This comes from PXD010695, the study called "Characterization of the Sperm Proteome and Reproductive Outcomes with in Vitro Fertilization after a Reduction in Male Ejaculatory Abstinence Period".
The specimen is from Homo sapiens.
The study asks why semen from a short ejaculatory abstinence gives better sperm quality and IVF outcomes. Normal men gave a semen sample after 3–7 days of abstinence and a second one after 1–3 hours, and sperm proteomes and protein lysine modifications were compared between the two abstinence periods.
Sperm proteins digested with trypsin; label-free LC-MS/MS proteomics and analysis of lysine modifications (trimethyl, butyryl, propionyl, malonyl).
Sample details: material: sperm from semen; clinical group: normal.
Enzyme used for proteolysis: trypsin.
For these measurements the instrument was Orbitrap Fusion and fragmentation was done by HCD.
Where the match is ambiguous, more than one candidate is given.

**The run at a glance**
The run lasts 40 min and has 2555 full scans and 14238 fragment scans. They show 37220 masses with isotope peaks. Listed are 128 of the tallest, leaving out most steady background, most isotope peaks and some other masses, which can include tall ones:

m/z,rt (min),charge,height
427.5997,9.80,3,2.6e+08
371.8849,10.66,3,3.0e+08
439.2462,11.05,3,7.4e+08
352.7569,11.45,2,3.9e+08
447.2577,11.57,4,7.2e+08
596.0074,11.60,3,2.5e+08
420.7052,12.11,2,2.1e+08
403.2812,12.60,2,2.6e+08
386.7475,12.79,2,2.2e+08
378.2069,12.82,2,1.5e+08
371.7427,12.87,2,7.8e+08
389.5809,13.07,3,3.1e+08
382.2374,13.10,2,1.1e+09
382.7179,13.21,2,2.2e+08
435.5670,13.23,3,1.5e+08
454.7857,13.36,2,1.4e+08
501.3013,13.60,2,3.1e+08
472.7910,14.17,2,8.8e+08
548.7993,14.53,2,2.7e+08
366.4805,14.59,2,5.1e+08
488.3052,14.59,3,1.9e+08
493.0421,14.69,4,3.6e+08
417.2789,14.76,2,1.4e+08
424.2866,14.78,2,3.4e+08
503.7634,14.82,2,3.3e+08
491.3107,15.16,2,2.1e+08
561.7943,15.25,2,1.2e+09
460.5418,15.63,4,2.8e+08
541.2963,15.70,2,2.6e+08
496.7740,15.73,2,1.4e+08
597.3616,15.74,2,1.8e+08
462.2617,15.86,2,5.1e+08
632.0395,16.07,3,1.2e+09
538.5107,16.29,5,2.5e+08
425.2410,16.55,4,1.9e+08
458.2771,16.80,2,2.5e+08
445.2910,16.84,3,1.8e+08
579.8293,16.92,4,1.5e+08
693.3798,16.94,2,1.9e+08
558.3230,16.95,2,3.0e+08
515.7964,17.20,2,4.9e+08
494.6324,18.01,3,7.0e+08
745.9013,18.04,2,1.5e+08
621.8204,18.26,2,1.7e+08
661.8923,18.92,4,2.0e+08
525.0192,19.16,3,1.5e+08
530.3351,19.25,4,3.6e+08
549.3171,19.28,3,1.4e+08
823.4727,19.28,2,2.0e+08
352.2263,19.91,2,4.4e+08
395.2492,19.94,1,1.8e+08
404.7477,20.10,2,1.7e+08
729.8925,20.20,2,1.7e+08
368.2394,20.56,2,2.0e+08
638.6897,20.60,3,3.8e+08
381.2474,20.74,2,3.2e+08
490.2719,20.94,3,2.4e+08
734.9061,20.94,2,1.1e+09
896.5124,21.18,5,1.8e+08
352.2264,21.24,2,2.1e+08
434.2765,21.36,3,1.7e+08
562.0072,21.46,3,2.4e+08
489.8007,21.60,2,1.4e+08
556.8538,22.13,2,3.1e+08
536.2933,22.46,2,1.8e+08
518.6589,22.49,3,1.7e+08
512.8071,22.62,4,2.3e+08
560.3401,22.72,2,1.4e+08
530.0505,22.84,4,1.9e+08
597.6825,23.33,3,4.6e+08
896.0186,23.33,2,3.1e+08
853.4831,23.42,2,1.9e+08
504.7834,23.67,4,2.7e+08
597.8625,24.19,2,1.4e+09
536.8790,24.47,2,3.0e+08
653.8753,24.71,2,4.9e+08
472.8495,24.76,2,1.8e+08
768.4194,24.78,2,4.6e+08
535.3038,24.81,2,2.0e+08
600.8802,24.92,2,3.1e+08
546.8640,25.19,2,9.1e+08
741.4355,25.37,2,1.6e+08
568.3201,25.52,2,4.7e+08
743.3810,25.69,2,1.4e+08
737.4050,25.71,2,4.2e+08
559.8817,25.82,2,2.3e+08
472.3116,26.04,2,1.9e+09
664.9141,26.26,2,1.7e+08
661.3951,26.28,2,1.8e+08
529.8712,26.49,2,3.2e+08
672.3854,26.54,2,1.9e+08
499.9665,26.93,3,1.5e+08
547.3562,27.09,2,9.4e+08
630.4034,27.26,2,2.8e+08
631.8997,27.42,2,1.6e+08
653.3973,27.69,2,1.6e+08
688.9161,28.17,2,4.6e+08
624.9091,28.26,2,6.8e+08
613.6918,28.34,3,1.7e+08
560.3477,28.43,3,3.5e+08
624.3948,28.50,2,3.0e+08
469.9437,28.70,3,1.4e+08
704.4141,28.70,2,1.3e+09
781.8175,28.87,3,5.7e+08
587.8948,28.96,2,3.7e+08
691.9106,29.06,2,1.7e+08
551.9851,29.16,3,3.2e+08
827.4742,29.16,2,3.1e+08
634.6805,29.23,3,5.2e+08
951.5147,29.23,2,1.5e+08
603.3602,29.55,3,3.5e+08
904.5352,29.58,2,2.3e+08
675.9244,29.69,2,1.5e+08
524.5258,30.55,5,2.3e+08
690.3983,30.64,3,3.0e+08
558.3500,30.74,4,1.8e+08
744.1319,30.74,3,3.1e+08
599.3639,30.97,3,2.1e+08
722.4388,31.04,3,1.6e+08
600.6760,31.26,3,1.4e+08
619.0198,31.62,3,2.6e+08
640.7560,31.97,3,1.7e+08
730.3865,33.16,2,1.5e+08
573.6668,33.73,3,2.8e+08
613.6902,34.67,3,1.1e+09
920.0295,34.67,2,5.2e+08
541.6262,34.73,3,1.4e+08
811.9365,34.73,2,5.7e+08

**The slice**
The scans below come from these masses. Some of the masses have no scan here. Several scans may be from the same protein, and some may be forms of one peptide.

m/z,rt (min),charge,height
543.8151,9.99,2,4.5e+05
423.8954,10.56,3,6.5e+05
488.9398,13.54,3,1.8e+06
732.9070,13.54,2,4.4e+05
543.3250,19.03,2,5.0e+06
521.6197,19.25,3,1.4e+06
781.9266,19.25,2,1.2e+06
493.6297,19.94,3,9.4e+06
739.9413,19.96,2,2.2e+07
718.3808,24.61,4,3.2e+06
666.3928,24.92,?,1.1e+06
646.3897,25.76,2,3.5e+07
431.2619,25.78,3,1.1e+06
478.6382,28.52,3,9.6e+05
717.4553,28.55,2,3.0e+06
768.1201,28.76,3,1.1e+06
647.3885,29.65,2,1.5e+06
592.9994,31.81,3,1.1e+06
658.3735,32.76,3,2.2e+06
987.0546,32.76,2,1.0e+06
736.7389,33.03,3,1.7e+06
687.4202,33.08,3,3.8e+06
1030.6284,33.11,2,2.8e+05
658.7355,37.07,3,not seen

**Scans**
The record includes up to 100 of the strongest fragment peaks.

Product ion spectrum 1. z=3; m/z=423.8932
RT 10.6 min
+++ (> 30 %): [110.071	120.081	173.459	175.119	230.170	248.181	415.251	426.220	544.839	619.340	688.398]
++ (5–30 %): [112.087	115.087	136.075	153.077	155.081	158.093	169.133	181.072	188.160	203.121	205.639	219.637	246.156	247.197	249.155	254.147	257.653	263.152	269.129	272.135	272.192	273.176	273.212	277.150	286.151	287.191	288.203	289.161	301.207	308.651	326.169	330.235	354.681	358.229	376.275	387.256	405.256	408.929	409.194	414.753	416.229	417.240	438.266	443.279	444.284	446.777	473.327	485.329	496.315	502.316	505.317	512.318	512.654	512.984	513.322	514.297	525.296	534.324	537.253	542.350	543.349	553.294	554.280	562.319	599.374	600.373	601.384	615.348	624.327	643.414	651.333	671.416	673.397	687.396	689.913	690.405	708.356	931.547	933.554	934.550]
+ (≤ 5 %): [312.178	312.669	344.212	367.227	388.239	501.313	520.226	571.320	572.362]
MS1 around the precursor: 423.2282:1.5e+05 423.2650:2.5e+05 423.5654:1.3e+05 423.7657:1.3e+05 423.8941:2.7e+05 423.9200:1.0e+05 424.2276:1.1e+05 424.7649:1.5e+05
Annotated peaks: 110.071 Imm-H, 112.087 Imm-R-17, 120.081 Imm-F, 158.093 y1-17, 175.119 y1, 230.170 cleaved tag, 269.129 y4-17^2, 272.135 y2-17, 287.191 b1, 289.161 y2, 326.169 y5^2, 330.235 a2, 354.681 y6^2, 358.229 b2, 387.256 a3, 409.194 y3-17, 415.251 b3, 426.220 y3, 534.324 a4, 537.253 y4-17, 554.280 y4, 562.319 b4, 619.340 b5, 651.333 y5, 708.356 y6
What it could be: {"[TMT6plex]-GAGFGPQHNR": "99%"}
Protein: OCIA domain-containing protein 2 (OCIAD2, Q56VL3)

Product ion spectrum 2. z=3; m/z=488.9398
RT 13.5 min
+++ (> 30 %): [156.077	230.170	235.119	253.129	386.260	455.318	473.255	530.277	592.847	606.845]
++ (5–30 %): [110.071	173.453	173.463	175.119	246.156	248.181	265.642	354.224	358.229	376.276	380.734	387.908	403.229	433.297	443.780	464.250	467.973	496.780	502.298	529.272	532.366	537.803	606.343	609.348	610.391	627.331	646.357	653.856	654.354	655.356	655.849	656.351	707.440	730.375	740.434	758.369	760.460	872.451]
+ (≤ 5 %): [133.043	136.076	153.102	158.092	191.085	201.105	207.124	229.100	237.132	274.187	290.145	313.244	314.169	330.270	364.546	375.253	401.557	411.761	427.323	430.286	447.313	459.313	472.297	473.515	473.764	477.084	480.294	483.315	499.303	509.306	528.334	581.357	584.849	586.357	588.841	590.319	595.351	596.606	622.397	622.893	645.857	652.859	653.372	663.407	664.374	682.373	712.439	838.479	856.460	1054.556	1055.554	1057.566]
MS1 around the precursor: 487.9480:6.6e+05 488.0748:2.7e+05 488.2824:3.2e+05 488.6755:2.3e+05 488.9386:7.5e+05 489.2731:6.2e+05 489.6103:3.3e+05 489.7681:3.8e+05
Annotated peaks: 110.071 Imm-H, 156.077 y1, 201.105 PM-28 internal, 229.100 PM internal, 230.170 cleaved tag, 235.119 y2-18, 253.129 y2, 354.224 y4^2, 358.229 b1, 427.323 PK[TMT6plex]-28 internal, 455.318 PK[TMT6plex] internal, 473.255 b2, 496.780 y7^2, 530.277 b3, 586.357 MPK[TMT6plex] internal, 606.845 b7^2, 610.391 y3, 627.331 b4, 707.440 y4, 730.375 a5, 758.369 b5, 838.479 y5
What it could be: {"[TMT6plex]-QDGPMPK[TMT6plex]PH": "99%"}
Protein: Vesicle-associated membrane protein-associated protein A (VAPA, Q9P0L0)

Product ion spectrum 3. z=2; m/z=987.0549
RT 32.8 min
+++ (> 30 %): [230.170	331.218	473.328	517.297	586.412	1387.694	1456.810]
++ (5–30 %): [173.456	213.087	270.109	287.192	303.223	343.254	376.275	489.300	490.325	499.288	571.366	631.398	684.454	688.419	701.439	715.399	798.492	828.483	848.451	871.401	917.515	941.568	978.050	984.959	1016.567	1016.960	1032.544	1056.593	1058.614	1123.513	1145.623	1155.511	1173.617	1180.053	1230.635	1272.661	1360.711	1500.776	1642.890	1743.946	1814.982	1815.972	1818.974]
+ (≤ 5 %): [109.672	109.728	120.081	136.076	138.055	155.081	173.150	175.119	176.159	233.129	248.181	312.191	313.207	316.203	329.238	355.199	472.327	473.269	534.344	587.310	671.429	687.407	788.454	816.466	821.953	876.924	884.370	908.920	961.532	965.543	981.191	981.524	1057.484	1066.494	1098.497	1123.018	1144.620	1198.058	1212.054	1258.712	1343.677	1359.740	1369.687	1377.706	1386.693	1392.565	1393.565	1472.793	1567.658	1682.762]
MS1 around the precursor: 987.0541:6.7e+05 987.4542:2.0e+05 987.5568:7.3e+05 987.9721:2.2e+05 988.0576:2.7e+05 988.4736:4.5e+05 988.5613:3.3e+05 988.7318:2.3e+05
Annotated peaks: 230.170 cleaved tag, 303.223 a1, 312.191 PTI internal, 331.218 b1, 376.275 y1, 473.328 y2, 489.300 a2, 499.288 b2-18, 517.297 b2, 586.412 y3, 687.407 a4, 701.439 y4, 715.399 b4, 816.466 y5, 821.953 y12^2, 828.483 b5, 917.515 y6, 941.568 b6, 978.050 p-18^2, 1032.544 y7, 1056.593 b7, 1145.623 y8, 1258.712 y9, 1272.661 b9, 1369.687 b10-18, 1387.694 b10, 1456.810 y11, 1472.793 a11, 1500.776 b11, 1642.890 y12
What it could be: {"[TMT6plex]-TWPTILDTDDIPK[TMT6plex]": "99%"}
Protein: Disco-interacting protein 2 homolog A (DIP2A, Q14689)

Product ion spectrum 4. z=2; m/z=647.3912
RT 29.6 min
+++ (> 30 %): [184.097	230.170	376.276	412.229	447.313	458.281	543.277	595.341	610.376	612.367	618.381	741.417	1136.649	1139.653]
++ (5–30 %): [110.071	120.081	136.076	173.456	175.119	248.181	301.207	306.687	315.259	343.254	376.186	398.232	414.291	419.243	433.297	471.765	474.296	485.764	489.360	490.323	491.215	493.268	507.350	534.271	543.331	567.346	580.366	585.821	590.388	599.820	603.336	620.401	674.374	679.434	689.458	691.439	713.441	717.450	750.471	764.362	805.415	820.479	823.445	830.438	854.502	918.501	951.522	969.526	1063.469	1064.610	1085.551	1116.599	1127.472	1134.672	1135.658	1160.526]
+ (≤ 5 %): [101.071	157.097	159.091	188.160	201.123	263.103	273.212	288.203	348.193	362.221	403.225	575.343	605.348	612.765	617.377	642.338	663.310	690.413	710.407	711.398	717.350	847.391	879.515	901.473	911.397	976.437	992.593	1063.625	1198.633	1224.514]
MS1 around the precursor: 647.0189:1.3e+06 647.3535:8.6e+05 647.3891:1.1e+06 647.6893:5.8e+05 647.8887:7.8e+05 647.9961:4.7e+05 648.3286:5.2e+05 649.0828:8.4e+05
Annotated peaks: 230.170 cleaved tag, 315.259 a1, 343.254 b1, 376.276 y1, 474.296 b2, 489.360 y2, 575.343 a3, 603.336 b3, 620.401 y3, 674.374 b4, 691.439 y4, 805.415 b5, 820.479 y5, 918.501 b6, 951.522 y6
What it could be: {"[TMT6plex]-LMEAMIK[TMT6plex]": "45%", "[TMT6plex]-MLEAMIK[TMT6plex]": "25%"}
Two adjacent residues could be the other way round.

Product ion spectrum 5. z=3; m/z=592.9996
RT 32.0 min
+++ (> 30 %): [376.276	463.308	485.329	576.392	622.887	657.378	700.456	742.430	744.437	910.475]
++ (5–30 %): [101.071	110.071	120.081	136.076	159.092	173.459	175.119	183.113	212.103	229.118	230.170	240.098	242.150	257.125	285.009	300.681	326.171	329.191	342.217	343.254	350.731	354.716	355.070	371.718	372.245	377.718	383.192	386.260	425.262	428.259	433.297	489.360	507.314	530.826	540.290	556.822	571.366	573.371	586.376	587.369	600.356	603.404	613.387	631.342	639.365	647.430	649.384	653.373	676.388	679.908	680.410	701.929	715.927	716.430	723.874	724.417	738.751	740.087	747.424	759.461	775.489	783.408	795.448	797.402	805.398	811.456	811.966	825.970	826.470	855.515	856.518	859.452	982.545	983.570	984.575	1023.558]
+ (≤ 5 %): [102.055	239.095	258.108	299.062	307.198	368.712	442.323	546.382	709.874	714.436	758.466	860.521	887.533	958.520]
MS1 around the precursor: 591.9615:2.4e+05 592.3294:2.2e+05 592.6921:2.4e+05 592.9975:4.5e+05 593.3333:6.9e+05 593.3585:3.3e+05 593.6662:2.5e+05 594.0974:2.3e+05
Annotated peaks: 110.071 Imm-H, 175.119 y1, 230.170 cleaved tag, 258.108 DAA internal, 326.171 PLD internal, 372.245 b2, 383.192 LDGP internal, 425.262 y3, 485.329 b3, 540.290 y4, 600.356 b4, 639.365 b5-18, 653.373 y5, 657.378 b5, 724.417 y6, 795.448 y7, 910.475 y8, 982.545 b8, 1023.558 y9
What it could be: {"[TMT6plex]-AALDGPLDAALDHLR": "99%"}
Protein: Kinesin-like protein KIF1A (KIF1A, Q12756)

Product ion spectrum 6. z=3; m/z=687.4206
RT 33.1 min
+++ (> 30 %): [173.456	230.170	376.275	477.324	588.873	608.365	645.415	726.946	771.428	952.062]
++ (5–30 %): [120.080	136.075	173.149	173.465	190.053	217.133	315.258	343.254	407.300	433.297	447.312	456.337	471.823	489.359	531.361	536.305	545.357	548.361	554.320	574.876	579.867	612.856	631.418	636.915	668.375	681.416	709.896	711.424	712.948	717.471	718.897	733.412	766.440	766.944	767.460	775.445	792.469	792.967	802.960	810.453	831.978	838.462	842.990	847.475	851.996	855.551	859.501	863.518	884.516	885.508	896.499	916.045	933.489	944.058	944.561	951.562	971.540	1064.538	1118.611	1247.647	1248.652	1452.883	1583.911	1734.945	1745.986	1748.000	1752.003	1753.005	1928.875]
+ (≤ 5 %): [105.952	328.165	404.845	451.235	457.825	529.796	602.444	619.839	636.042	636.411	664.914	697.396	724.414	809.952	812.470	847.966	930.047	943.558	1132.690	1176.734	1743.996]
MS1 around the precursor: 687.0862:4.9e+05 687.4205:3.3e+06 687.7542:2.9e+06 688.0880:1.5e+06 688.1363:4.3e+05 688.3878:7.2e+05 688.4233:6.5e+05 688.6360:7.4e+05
Annotated peaks: 120.080 Imm-F, 136.075 Imm-Y, 230.170 cleaved tag, 315.258 a1, 343.254 b1, 376.275 y1, 407.300 b3^2, 456.337 b2, 471.823 b4^2, 477.324 y2, 545.357 b5^2, 579.867 b6-18^2, 588.873 b6^2, 608.365 y3, 636.411 b7-18^2, 636.915 b7-18^2 iso1, 645.415 b7^2, 681.416 p-18^3, 726.946 b8^2, 771.428 y4, 792.469 b9^2, 792.967 b9^2 iso1, 802.960 y9^2, 842.990 b10^2, 859.501 y10^2, 884.516 y5, 971.540 y6, 1118.611 y7, 1176.734 b6, 1247.647 y8, 1452.883 b8
What it could be: {"[TMT6plex]-LIK[TMT6plex]EFSIYMTK[TMT6plex]": "99%"}
Protein: Aspartate aminotransferase, mitochondrial (GOT2, P00505)
Likely also present: [TMT6plex]-ALVAIGTHDLDTLSGPFTYTAK[TMT6plex]/4 at m/z 688.14, with 447.312 y2, 548.361 y3, 711.424 y4, 812.470 y5, 855.551 b7

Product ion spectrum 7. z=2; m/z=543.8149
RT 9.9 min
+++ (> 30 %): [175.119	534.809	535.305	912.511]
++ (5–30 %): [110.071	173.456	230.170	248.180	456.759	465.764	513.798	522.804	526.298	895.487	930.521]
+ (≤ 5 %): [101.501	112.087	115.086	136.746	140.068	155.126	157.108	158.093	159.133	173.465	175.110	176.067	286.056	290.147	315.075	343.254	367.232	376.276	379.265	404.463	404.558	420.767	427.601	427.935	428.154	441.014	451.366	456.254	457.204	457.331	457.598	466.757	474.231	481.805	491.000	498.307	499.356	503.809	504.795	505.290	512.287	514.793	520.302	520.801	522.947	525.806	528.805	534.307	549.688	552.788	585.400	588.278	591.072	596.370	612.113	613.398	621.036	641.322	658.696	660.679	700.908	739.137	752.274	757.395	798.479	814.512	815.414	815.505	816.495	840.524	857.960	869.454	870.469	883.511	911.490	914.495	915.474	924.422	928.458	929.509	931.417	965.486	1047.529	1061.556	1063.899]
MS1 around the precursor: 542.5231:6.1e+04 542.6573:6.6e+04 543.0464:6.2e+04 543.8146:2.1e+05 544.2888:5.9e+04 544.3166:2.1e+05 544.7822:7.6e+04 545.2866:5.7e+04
Annotated peaks: 112.087 Imm-R-17, 157.108 y1-18, 158.093 y1-17, 175.119 y1, 230.170 cleaved tag, 290.147 y2, 343.254 b1, 456.759 b6^2, 457.204 y4-17, 474.231 y4, 499.356 b2, 534.809 p-18^2, 535.305 p-17^2, 585.400 a3, 588.278 y5, 596.370 b3-17, 613.398 b3, 895.487 b6-17, 912.511 b6
What it could be: {"[TMT6plex]-LRNPSDR": "60%"}
Protein: Vesicle-associated membrane protein-associated protein A (VAPA, Q9P0L0), if the peptide is right

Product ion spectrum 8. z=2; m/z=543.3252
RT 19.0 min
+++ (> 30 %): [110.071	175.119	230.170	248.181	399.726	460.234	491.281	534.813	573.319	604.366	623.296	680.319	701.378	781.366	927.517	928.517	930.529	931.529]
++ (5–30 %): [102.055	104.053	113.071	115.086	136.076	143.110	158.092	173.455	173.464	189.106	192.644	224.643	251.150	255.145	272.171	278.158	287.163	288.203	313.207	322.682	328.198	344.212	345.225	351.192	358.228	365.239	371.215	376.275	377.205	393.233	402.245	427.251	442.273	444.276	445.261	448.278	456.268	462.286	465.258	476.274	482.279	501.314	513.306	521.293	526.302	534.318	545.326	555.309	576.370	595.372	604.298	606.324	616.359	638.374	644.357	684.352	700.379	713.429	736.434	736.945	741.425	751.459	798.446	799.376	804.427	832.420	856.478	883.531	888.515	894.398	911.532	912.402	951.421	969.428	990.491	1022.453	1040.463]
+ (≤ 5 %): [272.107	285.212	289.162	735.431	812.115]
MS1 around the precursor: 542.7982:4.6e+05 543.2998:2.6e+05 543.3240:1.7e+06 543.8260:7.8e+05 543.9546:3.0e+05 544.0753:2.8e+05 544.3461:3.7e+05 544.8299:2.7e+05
Annotated peaks: 110.071 Imm-H, 158.092 y1-17, 175.119 y1, 230.170 cleaved tag, 288.203 y2, 328.198 y3-17, 344.212 b1, 345.225 y3, 371.215 b4^2, 399.726 b5^2, 456.268 b6^2, 465.258 y4-17, 482.279 y4, 491.281 b2, 534.318 p-18^2, 534.813 p-17^2, 576.370 a3, 595.372 y5, 604.366 b3, 713.429 a4, 741.425 b4, 798.446 b5, 883.531 a6, 911.532 b6
What it could be: {"[TMT6plex]-NFIHGLR": "98%"}
Protein: Carboxypeptidase Z (CPZ, Q66K79)

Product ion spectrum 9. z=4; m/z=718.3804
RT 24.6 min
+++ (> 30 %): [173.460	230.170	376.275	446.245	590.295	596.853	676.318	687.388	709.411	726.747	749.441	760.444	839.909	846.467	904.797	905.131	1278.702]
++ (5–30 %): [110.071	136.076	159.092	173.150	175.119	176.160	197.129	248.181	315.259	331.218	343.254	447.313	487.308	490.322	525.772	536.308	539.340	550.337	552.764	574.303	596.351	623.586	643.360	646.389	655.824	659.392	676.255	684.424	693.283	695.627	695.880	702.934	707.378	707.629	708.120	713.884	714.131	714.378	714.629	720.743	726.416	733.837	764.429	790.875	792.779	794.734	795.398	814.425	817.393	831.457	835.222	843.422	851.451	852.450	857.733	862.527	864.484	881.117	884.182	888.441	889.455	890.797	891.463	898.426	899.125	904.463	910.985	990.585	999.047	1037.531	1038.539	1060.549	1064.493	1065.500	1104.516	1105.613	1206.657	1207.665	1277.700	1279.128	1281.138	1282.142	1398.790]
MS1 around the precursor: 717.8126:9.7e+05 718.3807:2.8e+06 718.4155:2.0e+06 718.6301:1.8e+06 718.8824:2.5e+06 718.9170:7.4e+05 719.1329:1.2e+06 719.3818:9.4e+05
Annotated peaks: 175.119 y1, 230.170 cleaved tag, 315.259 a1, 343.254 b1, 490.322 b2, 525.772 y6^2, 539.340 b5^2, 590.295 y7^2, 596.853 b6^2, 646.389 b7^2, 676.255 y5-17, 676.318 y9^2, 693.283 y5, 702.934 b8^2, 713.884 p-18^4, 714.131 p-17^4, 714.378 p-17^4 iso1, 714.629 p-17^4 iso2, 726.747 b13^3, 733.837 y10^2, 760.444 b9^2, 792.779 b15^3, 839.909 y12^2, 843.422 y17^3, 846.467 b11^2, 910.985 b12^2
What it could be: {"[TMT6plex]-LFTK[TMT6plex]EDVLDGDEK[TMT6plex]PTC[Carbamidomethyl]C[Carbamidomethyl]R": "99%"}
Protein: Ubiquitin carboxyl-terminal hydrolase 2 (USP2, O75604)

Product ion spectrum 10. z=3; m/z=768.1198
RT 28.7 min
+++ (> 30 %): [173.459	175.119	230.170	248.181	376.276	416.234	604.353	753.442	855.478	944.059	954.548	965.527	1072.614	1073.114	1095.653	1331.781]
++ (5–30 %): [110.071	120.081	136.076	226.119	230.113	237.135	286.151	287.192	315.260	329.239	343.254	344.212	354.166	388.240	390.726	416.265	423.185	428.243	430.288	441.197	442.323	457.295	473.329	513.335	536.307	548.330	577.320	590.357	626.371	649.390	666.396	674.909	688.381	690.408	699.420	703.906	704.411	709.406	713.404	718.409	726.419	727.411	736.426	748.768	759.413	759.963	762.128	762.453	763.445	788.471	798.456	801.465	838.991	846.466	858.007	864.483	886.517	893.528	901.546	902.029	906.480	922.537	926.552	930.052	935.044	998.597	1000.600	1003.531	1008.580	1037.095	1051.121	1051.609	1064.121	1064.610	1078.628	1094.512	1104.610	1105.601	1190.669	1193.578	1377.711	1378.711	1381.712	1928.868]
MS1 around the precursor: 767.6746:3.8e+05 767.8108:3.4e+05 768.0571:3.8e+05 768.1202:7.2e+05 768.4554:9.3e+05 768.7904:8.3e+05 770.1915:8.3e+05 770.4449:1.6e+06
Annotated peaks: 175.119 y1, 230.113 TAG internal, 230.170 cleaved tag, 286.151 y2-17, 287.192 b1, 388.240 a2, 416.234 b2, 416.265 y3, 548.330 y10^2, 604.353 b10^2, 626.371 b4, 666.396 y12-17^2, 674.909 y12^2, 699.420 a5, 709.406 b5-18, 727.411 b5, 762.453 p-17^3, 788.471 y15^2, 798.456 b6, 801.465 b14^2, 838.991 y16^2, 855.478 b7, 858.007 b15^2, 893.528 b16^2, 901.546 y8, 926.552 a8, 935.044 b17-18^2, 944.059 b17^2, 954.548 b8, 998.597 y9, 1000.600 b18^2, 1008.580 y19^2, 1051.609 b9, 1064.610 b19^2, 1078.628 y10-17, 1095.653 y10, 1190.669 b10-17, 1331.781 y12-17
What it could be: {"[TMT6plex]-GEPLTAGVPRPPSLLATLQR": "99%"}
Protein: Disco-interacting protein 2 homolog A (DIP2A, Q14689)

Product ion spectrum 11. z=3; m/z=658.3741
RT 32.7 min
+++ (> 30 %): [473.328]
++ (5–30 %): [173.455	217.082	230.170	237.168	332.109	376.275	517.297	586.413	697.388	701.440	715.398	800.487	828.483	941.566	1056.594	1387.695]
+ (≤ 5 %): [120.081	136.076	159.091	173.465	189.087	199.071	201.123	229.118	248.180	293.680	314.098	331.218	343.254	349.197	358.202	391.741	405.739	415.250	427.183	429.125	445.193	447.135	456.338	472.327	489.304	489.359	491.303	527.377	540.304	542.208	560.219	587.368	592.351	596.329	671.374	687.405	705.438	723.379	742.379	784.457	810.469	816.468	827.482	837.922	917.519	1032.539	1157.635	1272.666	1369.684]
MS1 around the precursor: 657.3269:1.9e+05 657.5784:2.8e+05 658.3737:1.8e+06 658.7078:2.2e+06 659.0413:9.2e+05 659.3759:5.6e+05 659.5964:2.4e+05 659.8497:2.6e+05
The same neutral mass as scan 3, in a different charge state and at about the same time. The peaks in common include scan 3's b10, y1, y2, y3, y4, y5, y6 and y7.
Annotated peaks: 159.091 Imm-W, 189.087 DT-28 internal, 199.071 DT-18 internal, 201.123 LD-28 internal, 217.082 DT internal, 229.118 LD internal, 230.170 cleaved tag, 237.168 y2^2, 314.098 DTD-18 internal, 331.218 b1, 332.109 DTD internal, 376.275 y1, 445.193 LDTD internal, 447.135 DTDD internal, 473.328 y2, 489.304 a2, 517.297 b2, 540.304 PTILD internal, 586.413 y3, 671.374 y10-18^2, 687.405 a4, 697.388 b4-18, 701.440 y4, 715.398 b4, 800.487 a5, 810.469 b5-18, 816.468 y5, 828.483 b5, 917.519 y6, 941.566 b6, 1032.539 y7, 1056.594 b7, 1157.635 b8, 1272.666 b9, 1369.684 b10-18, 1387.695 b10
What it could be: {"[TMT6plex]-TWPTILDTDDIPK[TMT6plex]": "99%"}
Protein: Disco-interacting protein 2 homolog A (DIP2A, Q14689)

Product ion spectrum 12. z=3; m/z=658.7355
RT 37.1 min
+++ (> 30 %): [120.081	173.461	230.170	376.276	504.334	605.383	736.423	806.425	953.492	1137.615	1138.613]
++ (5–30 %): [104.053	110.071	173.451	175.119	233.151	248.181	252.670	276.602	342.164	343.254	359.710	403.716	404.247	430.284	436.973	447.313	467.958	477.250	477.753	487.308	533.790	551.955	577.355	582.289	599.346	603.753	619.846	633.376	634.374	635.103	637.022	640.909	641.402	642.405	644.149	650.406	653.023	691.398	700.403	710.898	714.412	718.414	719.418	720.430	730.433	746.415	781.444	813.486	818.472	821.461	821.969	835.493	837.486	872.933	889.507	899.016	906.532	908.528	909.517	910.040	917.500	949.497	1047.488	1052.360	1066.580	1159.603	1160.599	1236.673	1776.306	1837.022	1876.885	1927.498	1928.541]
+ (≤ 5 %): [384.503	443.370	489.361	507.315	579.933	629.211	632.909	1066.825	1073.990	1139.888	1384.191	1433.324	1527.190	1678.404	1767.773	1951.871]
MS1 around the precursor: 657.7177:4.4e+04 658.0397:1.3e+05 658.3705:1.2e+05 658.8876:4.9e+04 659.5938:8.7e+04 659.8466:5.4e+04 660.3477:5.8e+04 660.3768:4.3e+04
Annotated peaks: no assignments
What it could be: not identified
Some peaks fit a peptide that may have been co-isolated: [TMT6plex]-ISFNDFLAVMTQK[TMT6plex]/3 at m/z 658.04, with 376.276 y1, 430.284 b2, 504.334 y2, 577.355 b3, 605.383 y3, 691.398 b4, 736.423 y4, 806.425 b5, 835.493 y5, 906.532 y6, 953.492 b6, 1066.580 b7, 1137.615 b8

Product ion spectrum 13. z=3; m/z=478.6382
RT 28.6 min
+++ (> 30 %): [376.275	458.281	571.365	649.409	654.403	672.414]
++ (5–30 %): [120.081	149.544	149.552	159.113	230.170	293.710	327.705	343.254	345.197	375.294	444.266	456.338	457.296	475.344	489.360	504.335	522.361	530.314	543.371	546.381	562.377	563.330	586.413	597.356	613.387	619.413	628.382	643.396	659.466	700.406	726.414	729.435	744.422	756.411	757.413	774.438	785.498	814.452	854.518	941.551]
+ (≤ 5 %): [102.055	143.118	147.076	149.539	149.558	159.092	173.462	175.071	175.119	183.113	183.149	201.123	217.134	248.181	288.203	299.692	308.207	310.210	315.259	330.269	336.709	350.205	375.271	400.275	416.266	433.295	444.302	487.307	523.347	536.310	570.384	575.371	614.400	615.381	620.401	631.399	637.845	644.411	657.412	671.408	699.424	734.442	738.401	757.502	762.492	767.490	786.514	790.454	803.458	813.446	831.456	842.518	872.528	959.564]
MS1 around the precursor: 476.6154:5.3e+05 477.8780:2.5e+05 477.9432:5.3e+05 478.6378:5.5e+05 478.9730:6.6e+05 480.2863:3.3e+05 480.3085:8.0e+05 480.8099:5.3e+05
Annotated peaks: 147.076 SS-28 internal, 175.071 SS internal, 183.113 LS-18 internal, 201.123 LS internal, 230.170 cleaved tag, 315.259 a1, 343.254 b1, 376.275 y1, 458.281 b2, 475.344 y2, 543.371 a3, 562.377 y3, 571.365 b3, 631.399 y4-18, 649.409 y4, 654.403 b4-18, 672.414 b4, 757.502 a5, 762.492 y5, 767.490 b5-18, 785.498 b5, 854.518 b6-18, 872.528 b6, 941.551 b7-18, 959.564 b7
What it could be: {"[TMT6plex]-IDITLSSVK[TMT6plex]": "99%"}
Protein: Galectin-3-binding protein (LGALS3BP, Q08380)

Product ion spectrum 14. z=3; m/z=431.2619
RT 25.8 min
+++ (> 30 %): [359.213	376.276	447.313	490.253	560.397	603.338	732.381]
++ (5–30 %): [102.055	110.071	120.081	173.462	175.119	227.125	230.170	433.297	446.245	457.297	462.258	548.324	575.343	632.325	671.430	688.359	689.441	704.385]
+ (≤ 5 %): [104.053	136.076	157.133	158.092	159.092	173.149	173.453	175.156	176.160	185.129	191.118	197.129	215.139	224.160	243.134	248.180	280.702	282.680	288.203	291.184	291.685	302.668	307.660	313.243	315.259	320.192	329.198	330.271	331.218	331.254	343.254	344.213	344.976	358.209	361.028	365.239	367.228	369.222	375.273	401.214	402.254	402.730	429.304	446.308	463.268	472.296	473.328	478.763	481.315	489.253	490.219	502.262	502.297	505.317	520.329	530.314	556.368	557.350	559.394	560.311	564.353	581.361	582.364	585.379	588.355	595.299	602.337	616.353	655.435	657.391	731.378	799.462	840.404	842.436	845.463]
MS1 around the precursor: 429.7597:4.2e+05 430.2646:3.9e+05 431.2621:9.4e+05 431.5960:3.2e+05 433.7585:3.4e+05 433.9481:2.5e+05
Annotated peaks: 102.055 Imm-E, 104.053 Imm-M, 157.133 LA-28 internal, 185.129 LA internal, 215.139 LE-28 internal, 224.160 y2^2, 230.170 cleaved tag, 243.134 LE internal, 280.702 y3^2, 331.218 a1, 359.213 b1, 376.276 y1, 429.304 y2-18, 447.313 y2, 462.258 a2, 490.253 b2, 560.397 y3, 575.343 a3, 603.338 b3, 671.430 y4-18, 689.441 y4, 704.385 a4, 732.381 b4, 845.463 b5
What it could be: {"[TMT6plex]-EMLELAK[TMT6plex]": "95%"}
Protein: 26S proteasome non-ATPase regulatory subunit 14 (PSMD14, O00487)

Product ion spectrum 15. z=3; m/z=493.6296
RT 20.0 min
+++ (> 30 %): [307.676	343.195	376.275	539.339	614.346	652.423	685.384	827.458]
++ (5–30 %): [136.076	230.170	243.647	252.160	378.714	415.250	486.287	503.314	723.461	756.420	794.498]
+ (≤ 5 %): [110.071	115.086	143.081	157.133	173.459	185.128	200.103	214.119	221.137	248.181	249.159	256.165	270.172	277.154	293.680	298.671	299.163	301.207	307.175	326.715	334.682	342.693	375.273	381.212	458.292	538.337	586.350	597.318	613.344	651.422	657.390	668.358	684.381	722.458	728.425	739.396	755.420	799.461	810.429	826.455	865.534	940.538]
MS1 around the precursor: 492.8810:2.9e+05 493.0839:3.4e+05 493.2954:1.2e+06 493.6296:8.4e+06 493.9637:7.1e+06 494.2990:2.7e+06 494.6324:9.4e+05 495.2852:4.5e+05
Annotated peaks: 115.086 AA-28 internal, 136.076 Imm-Y, 143.081 AA internal, 157.133 AL-28 internal, 185.128 AL internal, 200.103 AQ internal, 214.119 AAA internal, 230.170 cleaved tag, 249.159 LY-28 internal, 256.165 AAL internal, 270.172 y2^2, 277.154 LY internal, 301.207 b1, 326.715 y3^2, 376.275 y1, 415.250 b2, 458.292 a3, 486.287 b3, 539.339 y2, 586.350 a4, 597.318 b4-17, 614.346 b4, 652.423 y3, 657.390 a5, 668.358 b5-17, 685.384 b5, 723.461 y4, 728.425 a6, 739.396 b6-17, 756.420 b6, 794.498 y5, 799.461 a7, 810.429 b7-17, 827.458 b7, 865.534 y6, 940.538 b8
What it could be: {"[TMT6plex]-ANAQAAALYK[TMT6plex]": "99%"}
Protein: Macrophage-capping protein (CAPG, P40121)

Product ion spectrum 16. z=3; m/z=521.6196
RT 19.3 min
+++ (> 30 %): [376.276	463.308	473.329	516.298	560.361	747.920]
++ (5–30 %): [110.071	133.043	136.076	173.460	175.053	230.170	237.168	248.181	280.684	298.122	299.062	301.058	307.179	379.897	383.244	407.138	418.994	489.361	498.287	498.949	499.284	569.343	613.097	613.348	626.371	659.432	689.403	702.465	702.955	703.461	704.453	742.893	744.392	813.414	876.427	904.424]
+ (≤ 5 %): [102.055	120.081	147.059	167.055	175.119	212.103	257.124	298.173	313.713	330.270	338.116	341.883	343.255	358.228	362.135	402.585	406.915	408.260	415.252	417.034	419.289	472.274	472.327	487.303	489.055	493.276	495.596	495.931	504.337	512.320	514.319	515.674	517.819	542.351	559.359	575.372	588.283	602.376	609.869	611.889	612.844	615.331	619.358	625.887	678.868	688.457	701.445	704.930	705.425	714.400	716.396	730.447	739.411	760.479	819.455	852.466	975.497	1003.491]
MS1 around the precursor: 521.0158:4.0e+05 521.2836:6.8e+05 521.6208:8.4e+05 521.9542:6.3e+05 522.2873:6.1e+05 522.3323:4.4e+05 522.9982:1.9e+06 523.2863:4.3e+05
Annotated peaks: 133.043 Imm-C(cam), 230.170 cleaved tag, 280.684 y3^2, 358.228 b1, 376.276 y1, 415.252 b2, 463.308 y2, 498.287 b3-18, 516.298 b3, 542.351 y3-18, 560.361 y3, 613.348 b4, 659.432 y4, 716.396 a5, 744.392 b5, 819.455 y5, 876.427 a6, 904.424 b6, 975.497 a7, 1003.491 b7
What it could be: {"[TMT6plex]-QGTPMC[Carbamidomethyl]VPSK[TMT6plex]": "99%"}
Protein: Eukaryotic translation initiation factor 5B (EIF5B, O60841)

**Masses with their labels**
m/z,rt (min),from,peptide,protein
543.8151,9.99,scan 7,[TMT6plex]-LRNPSDR (uncertain),"VAPA, if the peptide is right"
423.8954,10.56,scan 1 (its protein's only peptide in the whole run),[TMT6plex]-GAGFGPQHNR,OCIAD2 (rests on one peptide)
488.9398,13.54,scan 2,[TMT6plex]-QDGPMPK[TMT6plex]PH,VAPA
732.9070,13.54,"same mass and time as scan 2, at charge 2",[TMT6plex]-QDGPMPK[TMT6plex]PH,VAPA
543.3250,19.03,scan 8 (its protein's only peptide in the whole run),[TMT6plex]-NFIHGLR,CPZ (rests on one peptide)
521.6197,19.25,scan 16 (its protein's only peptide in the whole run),[TMT6plex]-QGTPMC[Carbamidomethyl]VPSK[TMT6plex],EIF5B (rests on one peptide)
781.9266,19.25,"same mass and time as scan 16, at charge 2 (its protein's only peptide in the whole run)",[TMT6plex]-QGTPMC[Carbamidomethyl]VPSK[TMT6plex],EIF5B (rests on one peptide)
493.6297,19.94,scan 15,[TMT6plex]-ANAQAAALYK[TMT6plex],CAPG
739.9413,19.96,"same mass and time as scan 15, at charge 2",[TMT6plex]-ANAQAAALYK[TMT6plex],CAPG
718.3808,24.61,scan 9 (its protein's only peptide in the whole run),[TMT6plex]-LFTK[TMT6plex]EDVLDGDEK[TMT6plex]PTC[Carbamidomethyl]C[Carbamidomethyl]R,USP2 (rests on one peptide)
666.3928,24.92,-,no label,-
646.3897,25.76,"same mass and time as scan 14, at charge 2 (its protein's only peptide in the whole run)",[TMT6plex]-EMLELAK[TMT6plex],PSMD14 (rests on one peptide)
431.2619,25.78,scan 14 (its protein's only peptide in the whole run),[TMT6plex]-EMLELAK[TMT6plex],PSMD14 (rests on one peptide)
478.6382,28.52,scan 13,[TMT6plex]-IDITLSSVK[TMT6plex],LGALS3BP
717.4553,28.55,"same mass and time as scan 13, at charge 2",[TMT6plex]-IDITLSSVK[TMT6plex],LGALS3BP
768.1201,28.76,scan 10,[TMT6plex]-GEPLTAGVPRPPSLLATLQR,DIP2A
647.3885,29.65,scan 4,[TMT6plex]-LMEAMIK[TMT6plex] (only a guess),-
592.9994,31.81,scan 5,[TMT6plex]-AALDGPLDAALDHLR,KIF1A
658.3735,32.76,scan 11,[TMT6plex]-TWPTILDTDDIPK[TMT6plex],DIP2A
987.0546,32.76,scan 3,[TMT6plex]-TWPTILDTDDIPK[TMT6plex],DIP2A
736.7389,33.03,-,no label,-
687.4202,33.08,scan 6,[TMT6plex]-LIK[TMT6plex]EFSIYMTK[TMT6plex],GOT2
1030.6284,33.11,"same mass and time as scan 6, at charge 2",[TMT6plex]-LIK[TMT6plex]EFSIYMTK[TMT6plex],GOT2
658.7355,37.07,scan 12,no label,-

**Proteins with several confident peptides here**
- Scans 3, 10 and 11: 2 peptides of Disco-interacting protein 2 homolog A (DIP2A, Q14689). These scans cover residues 322-341 and 1122-1134 of its 1571 residues.